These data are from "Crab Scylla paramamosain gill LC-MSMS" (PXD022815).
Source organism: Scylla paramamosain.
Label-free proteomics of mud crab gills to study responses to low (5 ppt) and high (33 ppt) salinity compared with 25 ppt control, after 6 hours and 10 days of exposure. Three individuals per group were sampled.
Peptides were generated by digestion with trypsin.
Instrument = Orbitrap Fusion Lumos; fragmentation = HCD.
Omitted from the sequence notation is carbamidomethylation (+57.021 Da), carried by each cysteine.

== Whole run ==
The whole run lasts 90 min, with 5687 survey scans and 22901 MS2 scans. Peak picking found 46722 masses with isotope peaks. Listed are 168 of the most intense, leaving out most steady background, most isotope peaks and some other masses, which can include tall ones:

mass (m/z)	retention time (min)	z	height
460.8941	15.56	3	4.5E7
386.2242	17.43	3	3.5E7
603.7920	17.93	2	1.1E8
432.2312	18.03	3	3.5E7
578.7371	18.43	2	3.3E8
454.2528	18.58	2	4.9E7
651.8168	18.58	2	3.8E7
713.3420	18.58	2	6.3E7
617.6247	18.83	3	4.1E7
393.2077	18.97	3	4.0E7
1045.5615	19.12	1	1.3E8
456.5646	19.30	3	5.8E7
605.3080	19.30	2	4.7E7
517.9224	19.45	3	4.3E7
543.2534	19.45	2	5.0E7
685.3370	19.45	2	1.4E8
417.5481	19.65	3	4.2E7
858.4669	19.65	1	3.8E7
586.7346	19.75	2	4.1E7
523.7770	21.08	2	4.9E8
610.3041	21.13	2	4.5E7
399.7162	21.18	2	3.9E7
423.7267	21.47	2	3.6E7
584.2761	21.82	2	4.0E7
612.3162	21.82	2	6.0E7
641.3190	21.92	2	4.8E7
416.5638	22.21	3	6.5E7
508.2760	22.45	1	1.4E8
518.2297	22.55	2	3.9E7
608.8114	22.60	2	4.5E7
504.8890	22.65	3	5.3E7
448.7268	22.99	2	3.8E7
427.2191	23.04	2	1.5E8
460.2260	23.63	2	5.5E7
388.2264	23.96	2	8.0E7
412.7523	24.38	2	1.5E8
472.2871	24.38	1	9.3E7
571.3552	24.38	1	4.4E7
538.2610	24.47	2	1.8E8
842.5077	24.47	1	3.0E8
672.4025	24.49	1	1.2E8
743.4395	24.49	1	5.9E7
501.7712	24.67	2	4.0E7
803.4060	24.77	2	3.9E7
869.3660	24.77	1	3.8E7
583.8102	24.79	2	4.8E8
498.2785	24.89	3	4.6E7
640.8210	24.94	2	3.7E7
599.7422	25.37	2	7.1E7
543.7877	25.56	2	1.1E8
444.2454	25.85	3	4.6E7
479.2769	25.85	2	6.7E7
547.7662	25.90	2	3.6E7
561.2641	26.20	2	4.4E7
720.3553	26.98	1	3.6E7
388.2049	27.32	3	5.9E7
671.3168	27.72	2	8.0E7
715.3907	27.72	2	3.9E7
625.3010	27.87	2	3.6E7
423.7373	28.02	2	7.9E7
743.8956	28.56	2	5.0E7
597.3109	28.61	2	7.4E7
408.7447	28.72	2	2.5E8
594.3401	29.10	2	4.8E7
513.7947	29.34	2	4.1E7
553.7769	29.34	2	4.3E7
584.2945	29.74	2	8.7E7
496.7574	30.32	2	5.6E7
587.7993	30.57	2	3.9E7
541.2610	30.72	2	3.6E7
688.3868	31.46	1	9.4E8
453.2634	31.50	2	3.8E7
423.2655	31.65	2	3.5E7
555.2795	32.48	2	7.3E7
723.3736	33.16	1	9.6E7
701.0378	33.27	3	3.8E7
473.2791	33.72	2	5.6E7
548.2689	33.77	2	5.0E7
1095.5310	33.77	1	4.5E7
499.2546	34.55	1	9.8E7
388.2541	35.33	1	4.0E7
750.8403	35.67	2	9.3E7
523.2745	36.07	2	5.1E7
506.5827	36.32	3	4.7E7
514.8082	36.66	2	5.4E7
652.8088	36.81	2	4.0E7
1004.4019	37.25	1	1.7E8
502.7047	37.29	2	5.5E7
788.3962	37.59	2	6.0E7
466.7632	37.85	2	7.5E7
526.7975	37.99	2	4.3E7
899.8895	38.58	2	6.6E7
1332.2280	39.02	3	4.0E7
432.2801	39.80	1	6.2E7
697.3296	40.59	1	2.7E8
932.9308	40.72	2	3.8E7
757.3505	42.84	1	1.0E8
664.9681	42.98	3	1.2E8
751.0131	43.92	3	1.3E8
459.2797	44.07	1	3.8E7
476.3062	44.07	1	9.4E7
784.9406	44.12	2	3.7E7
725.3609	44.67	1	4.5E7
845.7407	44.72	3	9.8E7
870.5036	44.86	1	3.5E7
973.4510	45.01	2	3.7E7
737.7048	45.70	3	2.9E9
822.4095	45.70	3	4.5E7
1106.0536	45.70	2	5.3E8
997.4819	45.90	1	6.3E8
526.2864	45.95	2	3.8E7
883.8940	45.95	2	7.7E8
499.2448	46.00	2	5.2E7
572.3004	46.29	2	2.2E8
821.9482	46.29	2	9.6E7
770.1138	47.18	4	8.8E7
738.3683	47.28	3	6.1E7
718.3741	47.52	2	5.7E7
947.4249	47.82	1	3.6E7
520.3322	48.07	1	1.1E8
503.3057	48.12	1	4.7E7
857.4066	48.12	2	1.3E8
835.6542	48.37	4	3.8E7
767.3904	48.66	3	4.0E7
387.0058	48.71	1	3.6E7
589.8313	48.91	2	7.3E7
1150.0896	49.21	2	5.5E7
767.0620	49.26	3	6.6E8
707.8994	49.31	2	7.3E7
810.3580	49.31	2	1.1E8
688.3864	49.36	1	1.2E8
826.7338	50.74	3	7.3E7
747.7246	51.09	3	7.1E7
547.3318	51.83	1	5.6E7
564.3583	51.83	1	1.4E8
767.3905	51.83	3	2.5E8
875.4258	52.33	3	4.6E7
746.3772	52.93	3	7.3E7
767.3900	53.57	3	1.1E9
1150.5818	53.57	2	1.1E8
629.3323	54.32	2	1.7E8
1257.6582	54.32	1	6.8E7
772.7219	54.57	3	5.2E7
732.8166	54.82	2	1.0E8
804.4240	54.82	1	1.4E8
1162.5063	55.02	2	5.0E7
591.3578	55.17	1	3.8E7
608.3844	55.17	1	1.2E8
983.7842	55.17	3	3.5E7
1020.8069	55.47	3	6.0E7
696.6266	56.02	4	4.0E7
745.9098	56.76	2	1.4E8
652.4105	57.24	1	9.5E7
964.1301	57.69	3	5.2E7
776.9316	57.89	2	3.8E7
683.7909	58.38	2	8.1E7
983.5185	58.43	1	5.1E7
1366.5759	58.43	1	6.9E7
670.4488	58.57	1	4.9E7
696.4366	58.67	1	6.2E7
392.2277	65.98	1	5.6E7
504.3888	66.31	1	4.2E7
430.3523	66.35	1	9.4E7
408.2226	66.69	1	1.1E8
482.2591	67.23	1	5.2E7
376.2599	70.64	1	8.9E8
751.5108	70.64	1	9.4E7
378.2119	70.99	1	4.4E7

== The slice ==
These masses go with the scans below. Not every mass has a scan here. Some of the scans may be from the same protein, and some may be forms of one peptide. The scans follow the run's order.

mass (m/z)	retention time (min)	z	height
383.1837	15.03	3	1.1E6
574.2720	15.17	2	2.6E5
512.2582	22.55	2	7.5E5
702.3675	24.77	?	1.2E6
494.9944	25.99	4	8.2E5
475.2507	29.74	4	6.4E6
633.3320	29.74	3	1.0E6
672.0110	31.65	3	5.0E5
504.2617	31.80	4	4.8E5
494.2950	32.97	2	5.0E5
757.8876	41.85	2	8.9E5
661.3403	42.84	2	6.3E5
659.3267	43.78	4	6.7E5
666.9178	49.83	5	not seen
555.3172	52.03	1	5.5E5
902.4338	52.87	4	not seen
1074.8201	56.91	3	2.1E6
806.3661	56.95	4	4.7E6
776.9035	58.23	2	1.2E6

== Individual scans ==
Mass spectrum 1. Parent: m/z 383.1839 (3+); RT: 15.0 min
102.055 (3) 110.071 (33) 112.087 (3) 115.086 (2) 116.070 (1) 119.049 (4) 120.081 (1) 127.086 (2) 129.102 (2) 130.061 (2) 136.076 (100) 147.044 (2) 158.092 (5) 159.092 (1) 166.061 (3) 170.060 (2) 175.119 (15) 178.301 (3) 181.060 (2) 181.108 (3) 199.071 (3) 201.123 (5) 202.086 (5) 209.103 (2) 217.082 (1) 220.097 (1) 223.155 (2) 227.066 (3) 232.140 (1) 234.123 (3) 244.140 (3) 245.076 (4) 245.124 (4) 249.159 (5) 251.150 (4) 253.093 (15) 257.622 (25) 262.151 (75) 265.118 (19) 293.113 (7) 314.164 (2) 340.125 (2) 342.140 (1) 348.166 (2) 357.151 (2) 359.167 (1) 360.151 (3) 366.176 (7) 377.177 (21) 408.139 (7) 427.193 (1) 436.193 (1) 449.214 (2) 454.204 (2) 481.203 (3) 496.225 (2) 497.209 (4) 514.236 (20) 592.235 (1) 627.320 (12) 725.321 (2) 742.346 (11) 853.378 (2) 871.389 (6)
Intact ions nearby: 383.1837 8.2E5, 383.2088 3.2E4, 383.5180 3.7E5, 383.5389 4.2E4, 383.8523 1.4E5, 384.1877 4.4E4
Suggested sequence: IYEDIHDSR
Est. probability: 99%
Alternative assignments: none close
Source protein: Tyrosinase copper-binding domain-containing protein (O3P69_015327, A0AAW0T520)
Matched peaks: 136.076 imm(Y), 262.151 y2, 110.071 imm(H), 257.622 y4^2, 377.177 y3, 514.236 y4, 265.118 internal YE-28, 253.093 internal HD, 175.119 y1, 627.320 y5, 742.346 y6, 408.139 internal YED, 366.176 internal DIH, 293.113 internal YE, 871.389 y7, 249.159 a2, 158.092 y1-17, 251.150 internal IH, 245.124 y2-17, 245.076 internal ED, 497.209 y4-17, 102.055 imm(E), 227.066 internal ED-18, 360.151 y3-17, 112.087 imm(R-17), 244.140 y2-18, 481.203 internal DIHD, 314.164 y5^2, 853.378 y7-18, 223.155 internal IH-28, 496.225 y4-18, 340.125 internal HDS, 725.321 y6-17, 217.082 internal ED-28, 359.167 y3-18, 427.193 y7-18^2

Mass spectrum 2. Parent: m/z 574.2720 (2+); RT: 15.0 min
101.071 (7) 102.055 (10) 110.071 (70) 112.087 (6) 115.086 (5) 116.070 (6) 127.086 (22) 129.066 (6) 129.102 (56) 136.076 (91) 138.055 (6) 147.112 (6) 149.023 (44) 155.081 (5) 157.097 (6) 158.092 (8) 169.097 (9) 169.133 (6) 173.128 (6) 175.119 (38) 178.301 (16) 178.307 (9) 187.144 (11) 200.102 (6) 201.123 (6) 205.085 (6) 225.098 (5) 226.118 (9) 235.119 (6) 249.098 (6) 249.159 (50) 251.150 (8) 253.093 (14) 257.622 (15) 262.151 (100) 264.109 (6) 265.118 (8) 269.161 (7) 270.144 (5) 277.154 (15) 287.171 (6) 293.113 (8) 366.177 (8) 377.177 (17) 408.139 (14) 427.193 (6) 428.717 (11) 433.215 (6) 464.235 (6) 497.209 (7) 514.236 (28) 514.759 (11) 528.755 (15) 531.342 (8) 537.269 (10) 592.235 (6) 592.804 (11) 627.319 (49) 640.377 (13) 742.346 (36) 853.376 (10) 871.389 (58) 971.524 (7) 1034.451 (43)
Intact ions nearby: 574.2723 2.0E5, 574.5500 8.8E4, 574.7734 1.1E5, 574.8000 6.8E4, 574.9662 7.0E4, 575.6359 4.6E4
The same neutral mass as scan 1, at another charge and at about the same time. Shared peaks include scan 1's y1, y2, y3, y4, y4^2, y5, y6 and y7.
Suggested sequence: IYEDIHDSR
Est. probability: 99%
Alternative assignments: none close
Source protein: Tyrosinase copper-binding domain-containing protein (O3P69_015327, A0AAW0T520)
Matched peaks: 262.151 y2, 136.076 imm(Y), 110.071 imm(H), 871.389 y7, 249.159 a2, 627.319 y5, 1034.451 y8, 175.119 y1, 742.346 y6, 514.236 y4, 377.177 y3, 277.154 b2, 257.622 y4^2, 253.093 internal HD, 408.139 internal YED, 853.376 y7-18, 102.055 imm(E), 293.113 internal YE, 265.118 internal YE-28, 251.150 internal IH, 158.092 y1-17, 366.177 internal DIH, 497.209 y4-17, 112.087 imm(R-17), 427.193 y7-18^2, 225.098 internal HD-28

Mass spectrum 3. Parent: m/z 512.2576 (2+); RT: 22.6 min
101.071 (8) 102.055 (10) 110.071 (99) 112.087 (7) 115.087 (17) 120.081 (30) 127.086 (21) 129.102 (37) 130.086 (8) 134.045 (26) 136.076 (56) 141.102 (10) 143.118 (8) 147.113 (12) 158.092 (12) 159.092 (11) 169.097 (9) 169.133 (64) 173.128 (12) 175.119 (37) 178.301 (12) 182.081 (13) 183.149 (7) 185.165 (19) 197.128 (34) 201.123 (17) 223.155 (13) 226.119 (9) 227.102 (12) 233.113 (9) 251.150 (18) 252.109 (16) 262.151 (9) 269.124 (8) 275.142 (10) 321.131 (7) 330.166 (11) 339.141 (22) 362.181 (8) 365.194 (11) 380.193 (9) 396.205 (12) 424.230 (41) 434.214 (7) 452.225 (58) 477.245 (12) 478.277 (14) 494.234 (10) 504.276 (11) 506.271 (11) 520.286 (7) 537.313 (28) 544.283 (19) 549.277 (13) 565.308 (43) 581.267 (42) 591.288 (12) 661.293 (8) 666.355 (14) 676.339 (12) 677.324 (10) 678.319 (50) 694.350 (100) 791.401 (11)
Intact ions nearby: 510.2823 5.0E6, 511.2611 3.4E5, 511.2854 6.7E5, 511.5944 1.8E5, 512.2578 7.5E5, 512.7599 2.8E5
Suggested sequence: LSNHLEPVD
Est. probability: 99%
Alternative assignments: none close
Source protein: Tyrosinase copper-binding domain-containing protein (O3P69_015327, A0AAW0T520)
Matched peaks: 694.350 b6, 110.071 imm(H), 452.225 b4, 565.308 b5, 424.230 a4, 537.313 a5, 134.045 y1, 339.141 internal SNH, 201.123 b2, 666.355 a6, 396.205 b7^2, 173.128 a2, 477.245 internal HLEP, 676.339 b6-18, 330.166 y3, 365.194 internal NHL, 791.401 b7, 102.055 imm(E), 677.324 b6-17, 494.234 internal NHLE, 380.193 internal HLE, 233.113 y2, 362.181 internal HLE-18, 434.214 b4-18, 321.131 internal SNH-18

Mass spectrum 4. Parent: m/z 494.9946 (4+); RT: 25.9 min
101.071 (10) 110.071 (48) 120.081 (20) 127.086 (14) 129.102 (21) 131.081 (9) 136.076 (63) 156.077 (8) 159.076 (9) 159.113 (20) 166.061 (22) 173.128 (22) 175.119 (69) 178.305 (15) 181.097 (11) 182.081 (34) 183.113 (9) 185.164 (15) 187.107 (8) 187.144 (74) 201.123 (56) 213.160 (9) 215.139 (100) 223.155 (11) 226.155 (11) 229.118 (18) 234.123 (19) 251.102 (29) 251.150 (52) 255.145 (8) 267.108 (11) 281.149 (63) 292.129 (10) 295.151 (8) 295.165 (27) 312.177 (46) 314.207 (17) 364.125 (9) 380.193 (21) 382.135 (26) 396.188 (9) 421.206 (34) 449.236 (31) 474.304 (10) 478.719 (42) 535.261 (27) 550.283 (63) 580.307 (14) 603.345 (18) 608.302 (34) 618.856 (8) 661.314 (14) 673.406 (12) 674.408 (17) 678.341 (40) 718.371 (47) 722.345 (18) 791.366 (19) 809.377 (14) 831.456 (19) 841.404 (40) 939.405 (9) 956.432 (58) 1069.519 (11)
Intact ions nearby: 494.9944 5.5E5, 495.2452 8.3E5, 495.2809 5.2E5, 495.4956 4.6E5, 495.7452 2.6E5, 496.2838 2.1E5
Suggested sequence: IHEDLNSVIDYQTHHR
Est. probability: 99%
Alternative assignments: none close
Source protein: GOLD domain-containing protein (O3P69_006321, A0AAW0U3B7)
Matched peaks: 175.119 y1, 550.283 y4, 136.076 imm(Y), 956.432 y7, 201.123 internal DL-28, 251.150 b2, 110.071 imm(H), 312.177 y2, 478.719 y7^2, 678.341 y5, 841.404 y6, 608.302 b5, 421.206 y6^2, 449.236 y3, 535.261 y8^2, 382.135 internal HED, 380.193 b3, 159.113 internal SV-28, 791.366 b7-18, 722.345 b6, 229.118 internal DL, 185.164 internal VI-28, 580.307 a5, 809.377 b7, 661.314 y5-17, 267.108 internal HE, 223.155 a2, 1069.519 y8, 101.071 imm(Q), 292.129 internal YQ, 213.160 internal VI, 364.125 internal HED-18, 396.188 b7-18^2, 939.405 y7-17, 187.107 internal SV, 295.151 y2-17

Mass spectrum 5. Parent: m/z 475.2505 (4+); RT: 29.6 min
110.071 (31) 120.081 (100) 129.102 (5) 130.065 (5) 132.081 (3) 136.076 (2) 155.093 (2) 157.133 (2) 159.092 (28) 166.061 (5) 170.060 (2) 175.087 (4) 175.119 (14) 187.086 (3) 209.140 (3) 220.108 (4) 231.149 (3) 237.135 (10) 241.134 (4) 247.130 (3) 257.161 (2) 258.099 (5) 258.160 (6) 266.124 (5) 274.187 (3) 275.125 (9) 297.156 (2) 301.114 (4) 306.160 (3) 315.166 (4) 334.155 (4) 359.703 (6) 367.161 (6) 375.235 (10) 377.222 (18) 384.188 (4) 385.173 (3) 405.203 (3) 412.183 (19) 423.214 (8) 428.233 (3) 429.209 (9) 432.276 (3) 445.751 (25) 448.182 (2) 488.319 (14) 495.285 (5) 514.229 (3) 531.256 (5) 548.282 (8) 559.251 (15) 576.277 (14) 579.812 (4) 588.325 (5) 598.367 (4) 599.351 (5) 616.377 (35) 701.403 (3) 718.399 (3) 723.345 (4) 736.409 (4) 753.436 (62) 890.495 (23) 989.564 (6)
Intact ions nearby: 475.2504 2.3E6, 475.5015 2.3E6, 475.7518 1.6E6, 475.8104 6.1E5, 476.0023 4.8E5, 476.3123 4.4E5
Suggested sequence: KGENFFWVHHQLTVR
Est. probability: 99%
Alternative assignments: none close
Source protein: Tyrosinase copper-binding domain-containing protein (O3P69_015327, A0AAW0T520)
Matched peaks: 120.081 imm(F), 753.436 y6, 616.377 y5, 110.071 imm(H), 159.092 imm(W), 445.751 y7^2, 890.495 y7, 412.183 b4-17, 377.222 y6^2, 559.251 b5-17, 488.319 y4, 576.277 b5, 175.119 y1, 375.235 y3, 237.135 internal VH, 275.125 internal HH, 429.209 b4, 548.282 a5, 423.214 internal WVH, 989.564 y8, 599.351 y5-17, 588.325 y9^2, 266.124 internal HQ, 495.285 y8^2, 736.409 y6-17, 723.345 b6, 579.812 y9-17^2, 334.155 internal FW, 598.367 y5-18, 315.166 b3, 301.114 internal GEN, 306.160 internal FW-28, 209.140 internal VH-28, 274.187 y2, 247.130 internal HH-28, 448.182 internal GENF, 257.161 y2-17, 297.156 b3-18

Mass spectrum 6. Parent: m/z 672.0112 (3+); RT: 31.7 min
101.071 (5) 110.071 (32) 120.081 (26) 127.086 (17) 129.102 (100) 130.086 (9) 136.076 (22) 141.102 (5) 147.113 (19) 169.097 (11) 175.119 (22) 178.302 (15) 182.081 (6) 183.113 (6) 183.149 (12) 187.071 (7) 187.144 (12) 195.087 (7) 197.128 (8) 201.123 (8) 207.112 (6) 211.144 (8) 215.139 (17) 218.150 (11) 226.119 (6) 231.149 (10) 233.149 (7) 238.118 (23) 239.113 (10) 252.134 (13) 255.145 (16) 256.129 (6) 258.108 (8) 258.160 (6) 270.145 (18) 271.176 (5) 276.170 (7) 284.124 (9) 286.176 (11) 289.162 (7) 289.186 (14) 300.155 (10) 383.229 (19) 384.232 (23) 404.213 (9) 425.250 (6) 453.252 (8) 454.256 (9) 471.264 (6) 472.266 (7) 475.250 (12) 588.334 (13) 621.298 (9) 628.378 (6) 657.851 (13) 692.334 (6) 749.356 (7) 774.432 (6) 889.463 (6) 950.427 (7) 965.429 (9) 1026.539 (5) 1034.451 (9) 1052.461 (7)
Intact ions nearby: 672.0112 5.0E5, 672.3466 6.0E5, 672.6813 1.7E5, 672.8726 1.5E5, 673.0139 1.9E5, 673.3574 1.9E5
Suggested sequence: KFPITHGDASADSVLADAAK
Est. probability: 90%
Alternative assignments: none close
Source protein: Ubiquitin carboxyl-terminal hydrolase (O3P69_005397, A0AAW0U8B2)
Matched peaks: 129.102 y1-18, 110.071 imm(H), 120.081 imm(F), 147.113 y1, 289.186 y3, 588.334 y6, 475.250 y5, 218.150 y2, 300.155 internal LAD, 130.086 y1-17, 621.298 internal PITHGD, 404.213 y4, 201.123 y2-17, 258.108 internal ADA, 276.170 b2, 889.463 y9, 258.160 b2-18, 774.432 y8, 271.176 y3-18

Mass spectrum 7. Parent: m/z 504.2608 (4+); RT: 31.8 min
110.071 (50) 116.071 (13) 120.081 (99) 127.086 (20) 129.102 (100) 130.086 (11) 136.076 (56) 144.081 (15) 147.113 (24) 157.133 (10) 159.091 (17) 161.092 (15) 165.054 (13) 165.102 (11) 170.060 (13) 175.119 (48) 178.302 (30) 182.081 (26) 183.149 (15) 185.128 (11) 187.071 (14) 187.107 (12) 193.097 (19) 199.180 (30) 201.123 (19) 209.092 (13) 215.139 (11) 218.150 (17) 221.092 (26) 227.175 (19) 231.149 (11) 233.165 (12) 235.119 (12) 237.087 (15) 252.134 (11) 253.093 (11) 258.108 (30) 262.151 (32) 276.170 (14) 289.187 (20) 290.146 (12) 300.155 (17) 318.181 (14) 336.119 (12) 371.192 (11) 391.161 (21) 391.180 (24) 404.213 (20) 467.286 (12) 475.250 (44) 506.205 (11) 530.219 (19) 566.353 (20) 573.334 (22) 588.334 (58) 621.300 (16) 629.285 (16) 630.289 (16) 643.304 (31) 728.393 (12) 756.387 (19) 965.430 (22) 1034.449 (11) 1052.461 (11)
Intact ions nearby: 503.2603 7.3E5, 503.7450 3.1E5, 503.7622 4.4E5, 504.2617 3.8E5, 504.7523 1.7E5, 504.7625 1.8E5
Same neutral mass as scan 6, at another charge and at about the same time. Recurring here: that scan's b2, y1, y2, y3, y4, y5 and y6.
Suggested sequence: KFPITHGDASADSVLADAAK
Est. probability: 90%
Alternative assignments: none close
Source protein: Ubiquitin carboxyl-terminal hydrolase (O3P69_005397, A0AAW0U8B2)
Matched peaks: 129.102 y1-18, 120.081 imm(F), 588.334 y6, 110.071 imm(H), 475.250 y5, 258.108 internal ADA, 147.113 y1, 289.187 y3, 404.213 y4, 201.123 y2-17, 218.150 y2, 300.155 internal LAD, 621.300 internal PITHGD, 276.170 b2, 130.086 y1-17, 371.192 internal LADA

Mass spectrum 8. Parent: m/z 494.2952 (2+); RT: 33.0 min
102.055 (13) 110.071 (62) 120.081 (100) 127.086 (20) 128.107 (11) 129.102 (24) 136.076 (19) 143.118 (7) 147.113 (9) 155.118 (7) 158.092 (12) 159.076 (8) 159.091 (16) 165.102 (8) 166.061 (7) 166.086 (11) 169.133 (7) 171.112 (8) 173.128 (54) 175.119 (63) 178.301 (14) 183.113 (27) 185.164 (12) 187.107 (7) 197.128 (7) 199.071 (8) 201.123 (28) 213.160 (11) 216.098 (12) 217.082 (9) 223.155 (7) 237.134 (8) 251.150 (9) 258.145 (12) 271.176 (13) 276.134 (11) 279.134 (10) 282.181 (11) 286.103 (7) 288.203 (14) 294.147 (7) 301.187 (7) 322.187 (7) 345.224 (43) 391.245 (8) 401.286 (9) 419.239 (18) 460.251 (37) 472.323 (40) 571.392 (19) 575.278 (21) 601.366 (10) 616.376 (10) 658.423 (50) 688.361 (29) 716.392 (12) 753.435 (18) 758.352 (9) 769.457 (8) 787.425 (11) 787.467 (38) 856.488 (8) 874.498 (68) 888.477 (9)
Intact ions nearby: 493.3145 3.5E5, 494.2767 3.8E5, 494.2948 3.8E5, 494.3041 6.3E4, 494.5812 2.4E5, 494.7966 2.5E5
Suggested sequence: LSDISALLR
Est. probability: 95%
Alternative assignments: none close
Source protein: Uncharacterized protein (O3P69_018125, A0AAW0TIF0)
Matched peaks: 874.498 y8, 175.119 y1, 173.128 a2, 472.323 y4, 787.467 y7, 201.123 b2, 183.113 b2-18, 288.203 y2, 271.176 y2-17, 158.092 y1-17, 401.286 y3, 856.488 y8-18, 769.457 y7-18

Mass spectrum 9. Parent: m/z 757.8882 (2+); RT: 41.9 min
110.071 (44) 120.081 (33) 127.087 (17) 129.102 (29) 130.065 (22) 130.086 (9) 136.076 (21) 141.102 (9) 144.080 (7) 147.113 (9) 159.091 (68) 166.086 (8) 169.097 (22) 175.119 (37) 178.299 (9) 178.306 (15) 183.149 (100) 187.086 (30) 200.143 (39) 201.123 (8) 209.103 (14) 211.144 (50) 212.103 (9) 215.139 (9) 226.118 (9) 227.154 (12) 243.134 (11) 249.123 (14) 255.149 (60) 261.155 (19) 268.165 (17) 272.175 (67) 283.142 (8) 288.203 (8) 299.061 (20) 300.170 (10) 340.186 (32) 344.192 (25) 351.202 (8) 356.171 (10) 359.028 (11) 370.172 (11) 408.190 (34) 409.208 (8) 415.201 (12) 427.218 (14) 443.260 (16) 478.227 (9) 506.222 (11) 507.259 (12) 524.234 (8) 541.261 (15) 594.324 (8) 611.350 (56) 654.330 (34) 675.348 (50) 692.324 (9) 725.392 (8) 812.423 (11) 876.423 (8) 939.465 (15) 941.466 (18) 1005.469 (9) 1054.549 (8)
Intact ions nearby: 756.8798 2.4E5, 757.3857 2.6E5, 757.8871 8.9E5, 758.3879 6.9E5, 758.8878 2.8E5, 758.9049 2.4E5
Suggested sequence: WLPLESNPAVM[Oxidation]NK
Est. probability: 99%
Alternative assignments: none close
Source protein: Ubiquitin carboxyl-terminal hydrolase (O3P69_005397, A0AAW0U8B2)
Matched peaks: 159.091 imm(W), 272.175 a2, 611.350 y6-64, 675.348 y6, 408.190 y3, 340.186 internal PLE, 129.102 y1-18, 344.192 y3-64, 261.155 y2, 941.466 y9-64, 268.165 internal PAV, 443.260 y4-64, 541.261 internal PLESN, 427.218 internal PLES, 415.201 internal PAVM[Oxidation], 507.259 y4, 370.172 internal SNPA, 812.423 y8-64, 300.170 b2, 147.113 y1, 130.086 y1-17, 1005.469 y9, 1054.549 y10-64, 283.142 internal NPA, 725.392 y7-64, 876.423 y8

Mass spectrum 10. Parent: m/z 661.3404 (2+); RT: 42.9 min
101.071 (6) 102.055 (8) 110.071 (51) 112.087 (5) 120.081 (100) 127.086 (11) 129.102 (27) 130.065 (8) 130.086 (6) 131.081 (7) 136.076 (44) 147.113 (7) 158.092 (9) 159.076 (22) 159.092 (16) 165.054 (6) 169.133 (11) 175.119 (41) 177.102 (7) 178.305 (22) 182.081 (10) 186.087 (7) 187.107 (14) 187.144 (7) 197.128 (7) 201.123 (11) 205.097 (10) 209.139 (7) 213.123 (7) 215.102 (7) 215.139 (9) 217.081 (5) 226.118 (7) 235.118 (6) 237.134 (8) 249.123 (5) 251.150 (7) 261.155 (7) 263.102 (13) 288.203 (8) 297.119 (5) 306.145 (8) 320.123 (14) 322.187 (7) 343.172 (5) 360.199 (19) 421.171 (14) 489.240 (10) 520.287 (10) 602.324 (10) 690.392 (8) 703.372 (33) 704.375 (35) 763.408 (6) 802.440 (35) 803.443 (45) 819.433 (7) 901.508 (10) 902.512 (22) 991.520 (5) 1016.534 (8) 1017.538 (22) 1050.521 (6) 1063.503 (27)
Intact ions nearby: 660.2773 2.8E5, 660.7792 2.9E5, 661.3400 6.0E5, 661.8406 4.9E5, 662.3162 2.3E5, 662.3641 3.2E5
Suggested sequence: TGFDVVTLEGQR
Est. probability: 99%
Alternative assignments: none close
Source protein: AAA+ ATPase domain-containing protein (O3P69_017458, A0AAW0TX27)
Matched peaks: 120.081 imm(F), 175.119 y1, 802.440 y7, 703.372 y6, 159.076 b2, 360.199 y3, 421.171 b4, 320.123 internal GFD, 602.324 y5, 901.508 y8, 489.240 y4, 158.092 y1-17, 1016.534 y9, 102.055 imm(E), 306.145 b3, 131.081 a2, 101.071 imm(Q), 112.087 imm(R-17), 343.172 y3-17

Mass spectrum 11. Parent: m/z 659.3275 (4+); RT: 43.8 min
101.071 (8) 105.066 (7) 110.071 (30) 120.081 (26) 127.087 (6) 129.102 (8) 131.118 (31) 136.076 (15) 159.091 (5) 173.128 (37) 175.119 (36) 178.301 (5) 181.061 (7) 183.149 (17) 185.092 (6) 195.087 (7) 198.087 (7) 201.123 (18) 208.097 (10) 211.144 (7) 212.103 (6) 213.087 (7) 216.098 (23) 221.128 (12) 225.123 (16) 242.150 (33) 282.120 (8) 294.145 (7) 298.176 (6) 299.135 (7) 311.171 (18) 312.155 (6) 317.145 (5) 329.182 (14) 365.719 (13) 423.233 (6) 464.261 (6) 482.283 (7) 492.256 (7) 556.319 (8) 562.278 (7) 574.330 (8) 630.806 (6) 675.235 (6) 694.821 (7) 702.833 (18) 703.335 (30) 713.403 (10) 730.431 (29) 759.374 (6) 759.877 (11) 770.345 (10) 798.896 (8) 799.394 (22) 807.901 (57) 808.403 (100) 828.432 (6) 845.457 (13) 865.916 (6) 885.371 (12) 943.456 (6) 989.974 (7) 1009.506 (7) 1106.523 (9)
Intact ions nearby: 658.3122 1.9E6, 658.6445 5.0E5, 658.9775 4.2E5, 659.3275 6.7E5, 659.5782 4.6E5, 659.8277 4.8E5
Suggested sequence: LQSLSQTFDPLSGHYDDGGVSVRR
Est. probability: 90%
Alternative assignments: none close
Source protein: Tyrosinase copper-binding domain-containing protein (O3P69_015327, A0AAW0T520)
Matched peaks: 808.403 y15^2+i, 807.901 y15^2, 173.128 internal SL-28, 175.119 y1, 242.150 b2, 110.071 imm(H), 703.335 y13^2+i, 730.431 y7, 120.081 imm(F), 216.098 internal QS, 799.394 y15-17^2, 201.123 internal SL, 702.833 y13^2, 311.171 b3-18, 183.149 internal PL-28, 225.123 b2-17, 136.076 imm(Y), 329.182 b3, 845.457 y8, 365.719 y7^2, 713.403 y7-17, 1106.523 y10-17, 282.120 internal SGH, 101.071 imm(Q), 798.896 y15-18^2, 299.135 internal SQT-18, 211.144 internal PL, 195.087 internal GH, 213.087 internal DP, 198.087 internal QS-18, 492.256 internal PLSGH, 562.278 y10^2, 943.456 y9-17, 630.806 y11^2, 185.092 internal DP-28, 423.233 y8^2, 828.432 y8-17, 312.155 b3-17, 759.374 y14^2, 298.176 internal PLS, 317.145 internal SQT

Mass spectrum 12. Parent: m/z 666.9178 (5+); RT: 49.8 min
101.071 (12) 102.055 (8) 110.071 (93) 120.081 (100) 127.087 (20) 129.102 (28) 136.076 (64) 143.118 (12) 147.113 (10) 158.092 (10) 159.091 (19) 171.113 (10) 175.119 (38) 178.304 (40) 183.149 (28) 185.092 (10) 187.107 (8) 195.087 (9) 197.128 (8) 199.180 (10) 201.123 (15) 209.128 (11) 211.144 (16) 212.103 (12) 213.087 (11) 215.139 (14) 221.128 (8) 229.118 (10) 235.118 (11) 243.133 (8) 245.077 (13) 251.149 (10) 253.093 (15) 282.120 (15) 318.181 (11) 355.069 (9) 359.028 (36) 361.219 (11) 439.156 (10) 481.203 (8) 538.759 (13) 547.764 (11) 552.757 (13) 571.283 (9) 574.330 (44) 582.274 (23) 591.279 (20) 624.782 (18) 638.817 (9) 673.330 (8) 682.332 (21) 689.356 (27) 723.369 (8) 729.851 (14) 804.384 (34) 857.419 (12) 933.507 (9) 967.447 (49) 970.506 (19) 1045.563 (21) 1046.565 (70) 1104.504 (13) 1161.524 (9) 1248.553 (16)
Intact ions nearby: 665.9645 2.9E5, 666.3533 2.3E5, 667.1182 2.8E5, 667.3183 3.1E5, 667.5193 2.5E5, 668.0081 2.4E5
Suggested sequence: EDIHDSRLQSLSQTFDPLSGHYDDGGVSVR
Est. probability: 90%
Alternative assignments: none close
Source protein: Tyrosinase copper-binding domain-containing protein (O3P69_015327, A0AAW0T520)
Matched peaks: 120.081 imm(F), 110.071 imm(H), 136.076 imm(Y), 967.447 y9, 574.330 y6, 175.119 y1, 804.384 y8, 183.149 internal PL-28, 689.356 y7, 582.274 b10-18^2, 682.332 b12-18^2, 591.279 b10^2, 624.782 y12^2, 1248.553 y12, 211.144 internal PL, 201.123 internal SL, 282.120 internal SGH, 253.093 internal HD, 729.851 y14^2, 245.077 b2, 538.759 b9-18^2, 552.757 y10^2, 1104.504 y10, 101.071 imm(Q), 213.087 internal DP, 547.764 b9^2, 361.219 y3, 158.092 y1-17, 251.149 internal IH, 185.092 internal DP-28, 229.118 internal DI, 195.087 internal GH, 638.817 b11-18^2, 1161.524 y11, 187.107 internal VS, 481.203 internal DIHD, 102.055 a1

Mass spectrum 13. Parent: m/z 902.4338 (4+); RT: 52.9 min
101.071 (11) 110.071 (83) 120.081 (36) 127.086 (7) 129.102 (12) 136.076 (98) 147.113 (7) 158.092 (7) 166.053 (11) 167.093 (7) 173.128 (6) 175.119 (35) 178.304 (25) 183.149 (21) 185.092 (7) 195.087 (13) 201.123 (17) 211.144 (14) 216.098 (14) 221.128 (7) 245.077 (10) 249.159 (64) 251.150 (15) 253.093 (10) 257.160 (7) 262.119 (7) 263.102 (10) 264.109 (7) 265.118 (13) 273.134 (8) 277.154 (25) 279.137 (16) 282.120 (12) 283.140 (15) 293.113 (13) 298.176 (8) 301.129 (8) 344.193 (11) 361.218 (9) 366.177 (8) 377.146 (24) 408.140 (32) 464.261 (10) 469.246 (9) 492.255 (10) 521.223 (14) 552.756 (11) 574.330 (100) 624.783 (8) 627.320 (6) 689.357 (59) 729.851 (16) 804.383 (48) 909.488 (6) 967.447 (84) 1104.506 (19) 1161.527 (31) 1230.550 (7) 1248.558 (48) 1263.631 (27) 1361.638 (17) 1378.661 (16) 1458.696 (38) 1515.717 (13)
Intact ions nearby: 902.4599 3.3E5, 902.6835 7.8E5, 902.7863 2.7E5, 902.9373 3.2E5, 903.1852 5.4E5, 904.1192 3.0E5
Against scan 12, the neutral mass is about 276.15 Da heavier. Shared peaks include that scan's y8, y9, y10, y10^2, y11, y12, y12^2 and y14^2. Shifted by that mass: that scan's b2 to 521.223 (b4 here).
Suggested sequence: IYEDIHDSRLQSLSQTFDPLSGHYDDGGVSVR
Est. probability: 90%
Alternative assignments: none close
Source protein: Tyrosinase copper-binding domain-containing protein (O3P69_015327, A0AAW0T520)
Matched peaks: 574.330 y6, 136.076 imm(Y), 967.447 y9, 110.071 imm(H), 249.159 a2, 689.357 y7, 804.383 y8, 1248.558 y12, 1458.696 y14, 120.081 imm(F), 175.119 y1, 408.140 internal YED, 1161.527 y11, 277.154 b2, 183.149 internal PL-28, 1104.506 y10, 1361.638 y13, 201.123 internal SL, 729.851 y14^2, 251.150 internal IH, 211.144 internal PL, 521.223 b4, 216.098 internal QS, 195.087 internal GH, 265.118 internal YE-28, 293.113 internal YE, 282.120 internal SGH, 101.071 imm(Q), 344.193 y3-17, 552.756 y10^2, 245.077 internal ED, 263.102 internal FD, 492.255 internal PLSGH, 253.093 internal HD, 361.218 y3, 298.176 internal PLS, 301.129 internal HY, 366.177 internal DIH, 273.134 internal HY-28, 624.783 y12^2, 167.093 internal GH-28, 264.109 internal SGH-18, 158.092 y1-17, 1230.550 y12-18, 257.160 y2-17, 173.128 internal SL-28

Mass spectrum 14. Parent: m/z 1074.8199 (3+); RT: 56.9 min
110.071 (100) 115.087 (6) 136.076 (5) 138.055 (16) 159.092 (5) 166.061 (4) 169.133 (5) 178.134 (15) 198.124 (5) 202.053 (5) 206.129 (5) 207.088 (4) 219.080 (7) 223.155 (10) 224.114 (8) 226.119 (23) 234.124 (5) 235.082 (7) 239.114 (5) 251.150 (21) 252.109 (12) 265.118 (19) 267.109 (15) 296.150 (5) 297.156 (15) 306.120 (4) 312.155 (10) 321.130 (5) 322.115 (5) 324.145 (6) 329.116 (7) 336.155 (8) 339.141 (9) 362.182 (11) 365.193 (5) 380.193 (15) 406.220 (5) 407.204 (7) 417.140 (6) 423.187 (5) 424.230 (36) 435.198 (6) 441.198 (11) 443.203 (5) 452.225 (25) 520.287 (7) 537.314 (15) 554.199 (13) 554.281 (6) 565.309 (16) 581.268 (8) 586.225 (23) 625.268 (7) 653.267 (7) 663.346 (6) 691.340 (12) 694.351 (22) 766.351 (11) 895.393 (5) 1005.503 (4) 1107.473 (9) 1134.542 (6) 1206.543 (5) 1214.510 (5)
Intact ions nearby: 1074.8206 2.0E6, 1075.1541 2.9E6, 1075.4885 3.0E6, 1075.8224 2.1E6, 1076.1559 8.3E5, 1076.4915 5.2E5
Relative to scan 3, the neutral mass is about 2198.94 Da heavier. The peaks in common include scan 3's b4, b5 and b6.
Suggested sequence: LSNHLEPVDELHWDDVIHEGFDPQAM[Oxidation]Y
Est. probability: 90%
Alternative assignments: none close
Source protein: Tyrosinase copper-binding domain-containing protein (O3P69_015327, A0AAW0T520)
Matched peaks: 110.071 imm(H), 424.230 a4, 452.225 b4, 694.351 b6, 265.118 y2-64, 565.309 b5, 537.314 a5, 380.193 internal HLE, 297.156 b3-18, 554.199 internal HWDD, 691.340 internal PVDELH, 362.182 internal HLE-18, 441.198 internal EPVD, 312.155 internal PVD, 339.141 internal SNH, 336.155 y3-64, 329.116 y2, 625.268 y5, 1134.542 b10, 417.140 internal WDD, 554.281 internal PVDEL, 435.198 b4-17, 321.130 internal SNH-18, 365.193 internal NHL, 159.092 imm(W), 136.076 imm(Y), 1005.503 b9

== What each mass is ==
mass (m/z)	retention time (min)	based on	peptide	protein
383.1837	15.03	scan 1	IYEDIHDSR	Tyrosinase copper-binding domain-containing protein (A0AAW0T520)
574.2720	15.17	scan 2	IYEDIHDSR	Tyrosinase copper-binding domain-containing protein (A0AAW0T520)
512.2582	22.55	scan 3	LSNHLEPVD	Tyrosinase copper-binding domain-containing protein (A0AAW0T520)
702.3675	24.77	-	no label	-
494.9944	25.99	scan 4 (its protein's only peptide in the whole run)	IHEDLNSVIDYQTHHR	GOLD domain-containing protein (A0AAW0U3B7) (rests on one peptide)
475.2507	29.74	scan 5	KGENFFWVHHQLTVR	Tyrosinase copper-binding domain-containing protein (A0AAW0T520)
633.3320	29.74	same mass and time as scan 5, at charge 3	KGENFFWVHHQLTVR	Tyrosinase copper-binding domain-containing protein (A0AAW0T520)
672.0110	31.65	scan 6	KFPITHGDASADSVLADAAK	Ubiquitin carboxyl-terminal hydrolase (A0AAW0U8B2)
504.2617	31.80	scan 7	KFPITHGDASADSVLADAAK	Ubiquitin carboxyl-terminal hydrolase (A0AAW0U8B2)
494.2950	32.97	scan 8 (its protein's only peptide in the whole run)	LSDISALLR	Uncharacterized protein (A0AAW0TIF0) (rests on one peptide)
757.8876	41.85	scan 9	WLPLESNPAVM[Oxidation]NK	Ubiquitin carboxyl-terminal hydrolase (A0AAW0U8B2)
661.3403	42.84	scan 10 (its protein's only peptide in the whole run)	TGFDVVTLEGQR	AAA+ ATPase domain-containing protein (A0AAW0TX27) (rests on one peptide)
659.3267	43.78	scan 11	LQSLSQTFDPLSGHYDDGGVSVRR	Tyrosinase copper-binding domain-containing protein (A0AAW0T520)
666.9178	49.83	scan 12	EDIHDSRLQSLSQTFDPLSGHYDDGGVSVR	Tyrosinase copper-binding domain-containing protein (A0AAW0T520)
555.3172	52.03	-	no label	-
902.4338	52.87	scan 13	IYEDIHDSRLQSLSQTFDPLSGHYDDGGVSVR	Tyrosinase copper-binding domain-containing protein (A0AAW0T520)
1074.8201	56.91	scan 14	LSNHLEPVDELHWDDVIHEGFDPQAM[Oxidation]Y	Tyrosinase copper-binding domain-containing protein (A0AAW0T520)
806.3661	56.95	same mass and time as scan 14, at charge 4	LSNHLEPVDELHWDDVIHEGFDPQAM[Oxidation]Y	Tyrosinase copper-binding domain-containing protein (A0AAW0T520)
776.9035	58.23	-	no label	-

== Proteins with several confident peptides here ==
- Scans 1, 2, 3, 5, 11, 12, 13 and 14: 7 peptides of Tyrosinase copper-binding domain-containing protein (O3P69_015327, A0AAW0T520). These scans cover residues 39-71, 233-247 and 253-279 of its 668 residues.
- Scans 6, 7 and 9: 2 peptides of Ubiquitin carboxyl-terminal hydrolase (O3P69_005397, A0AAW0U8B2). These scans cover residues 152-164 and 333-352 of its 376 residues.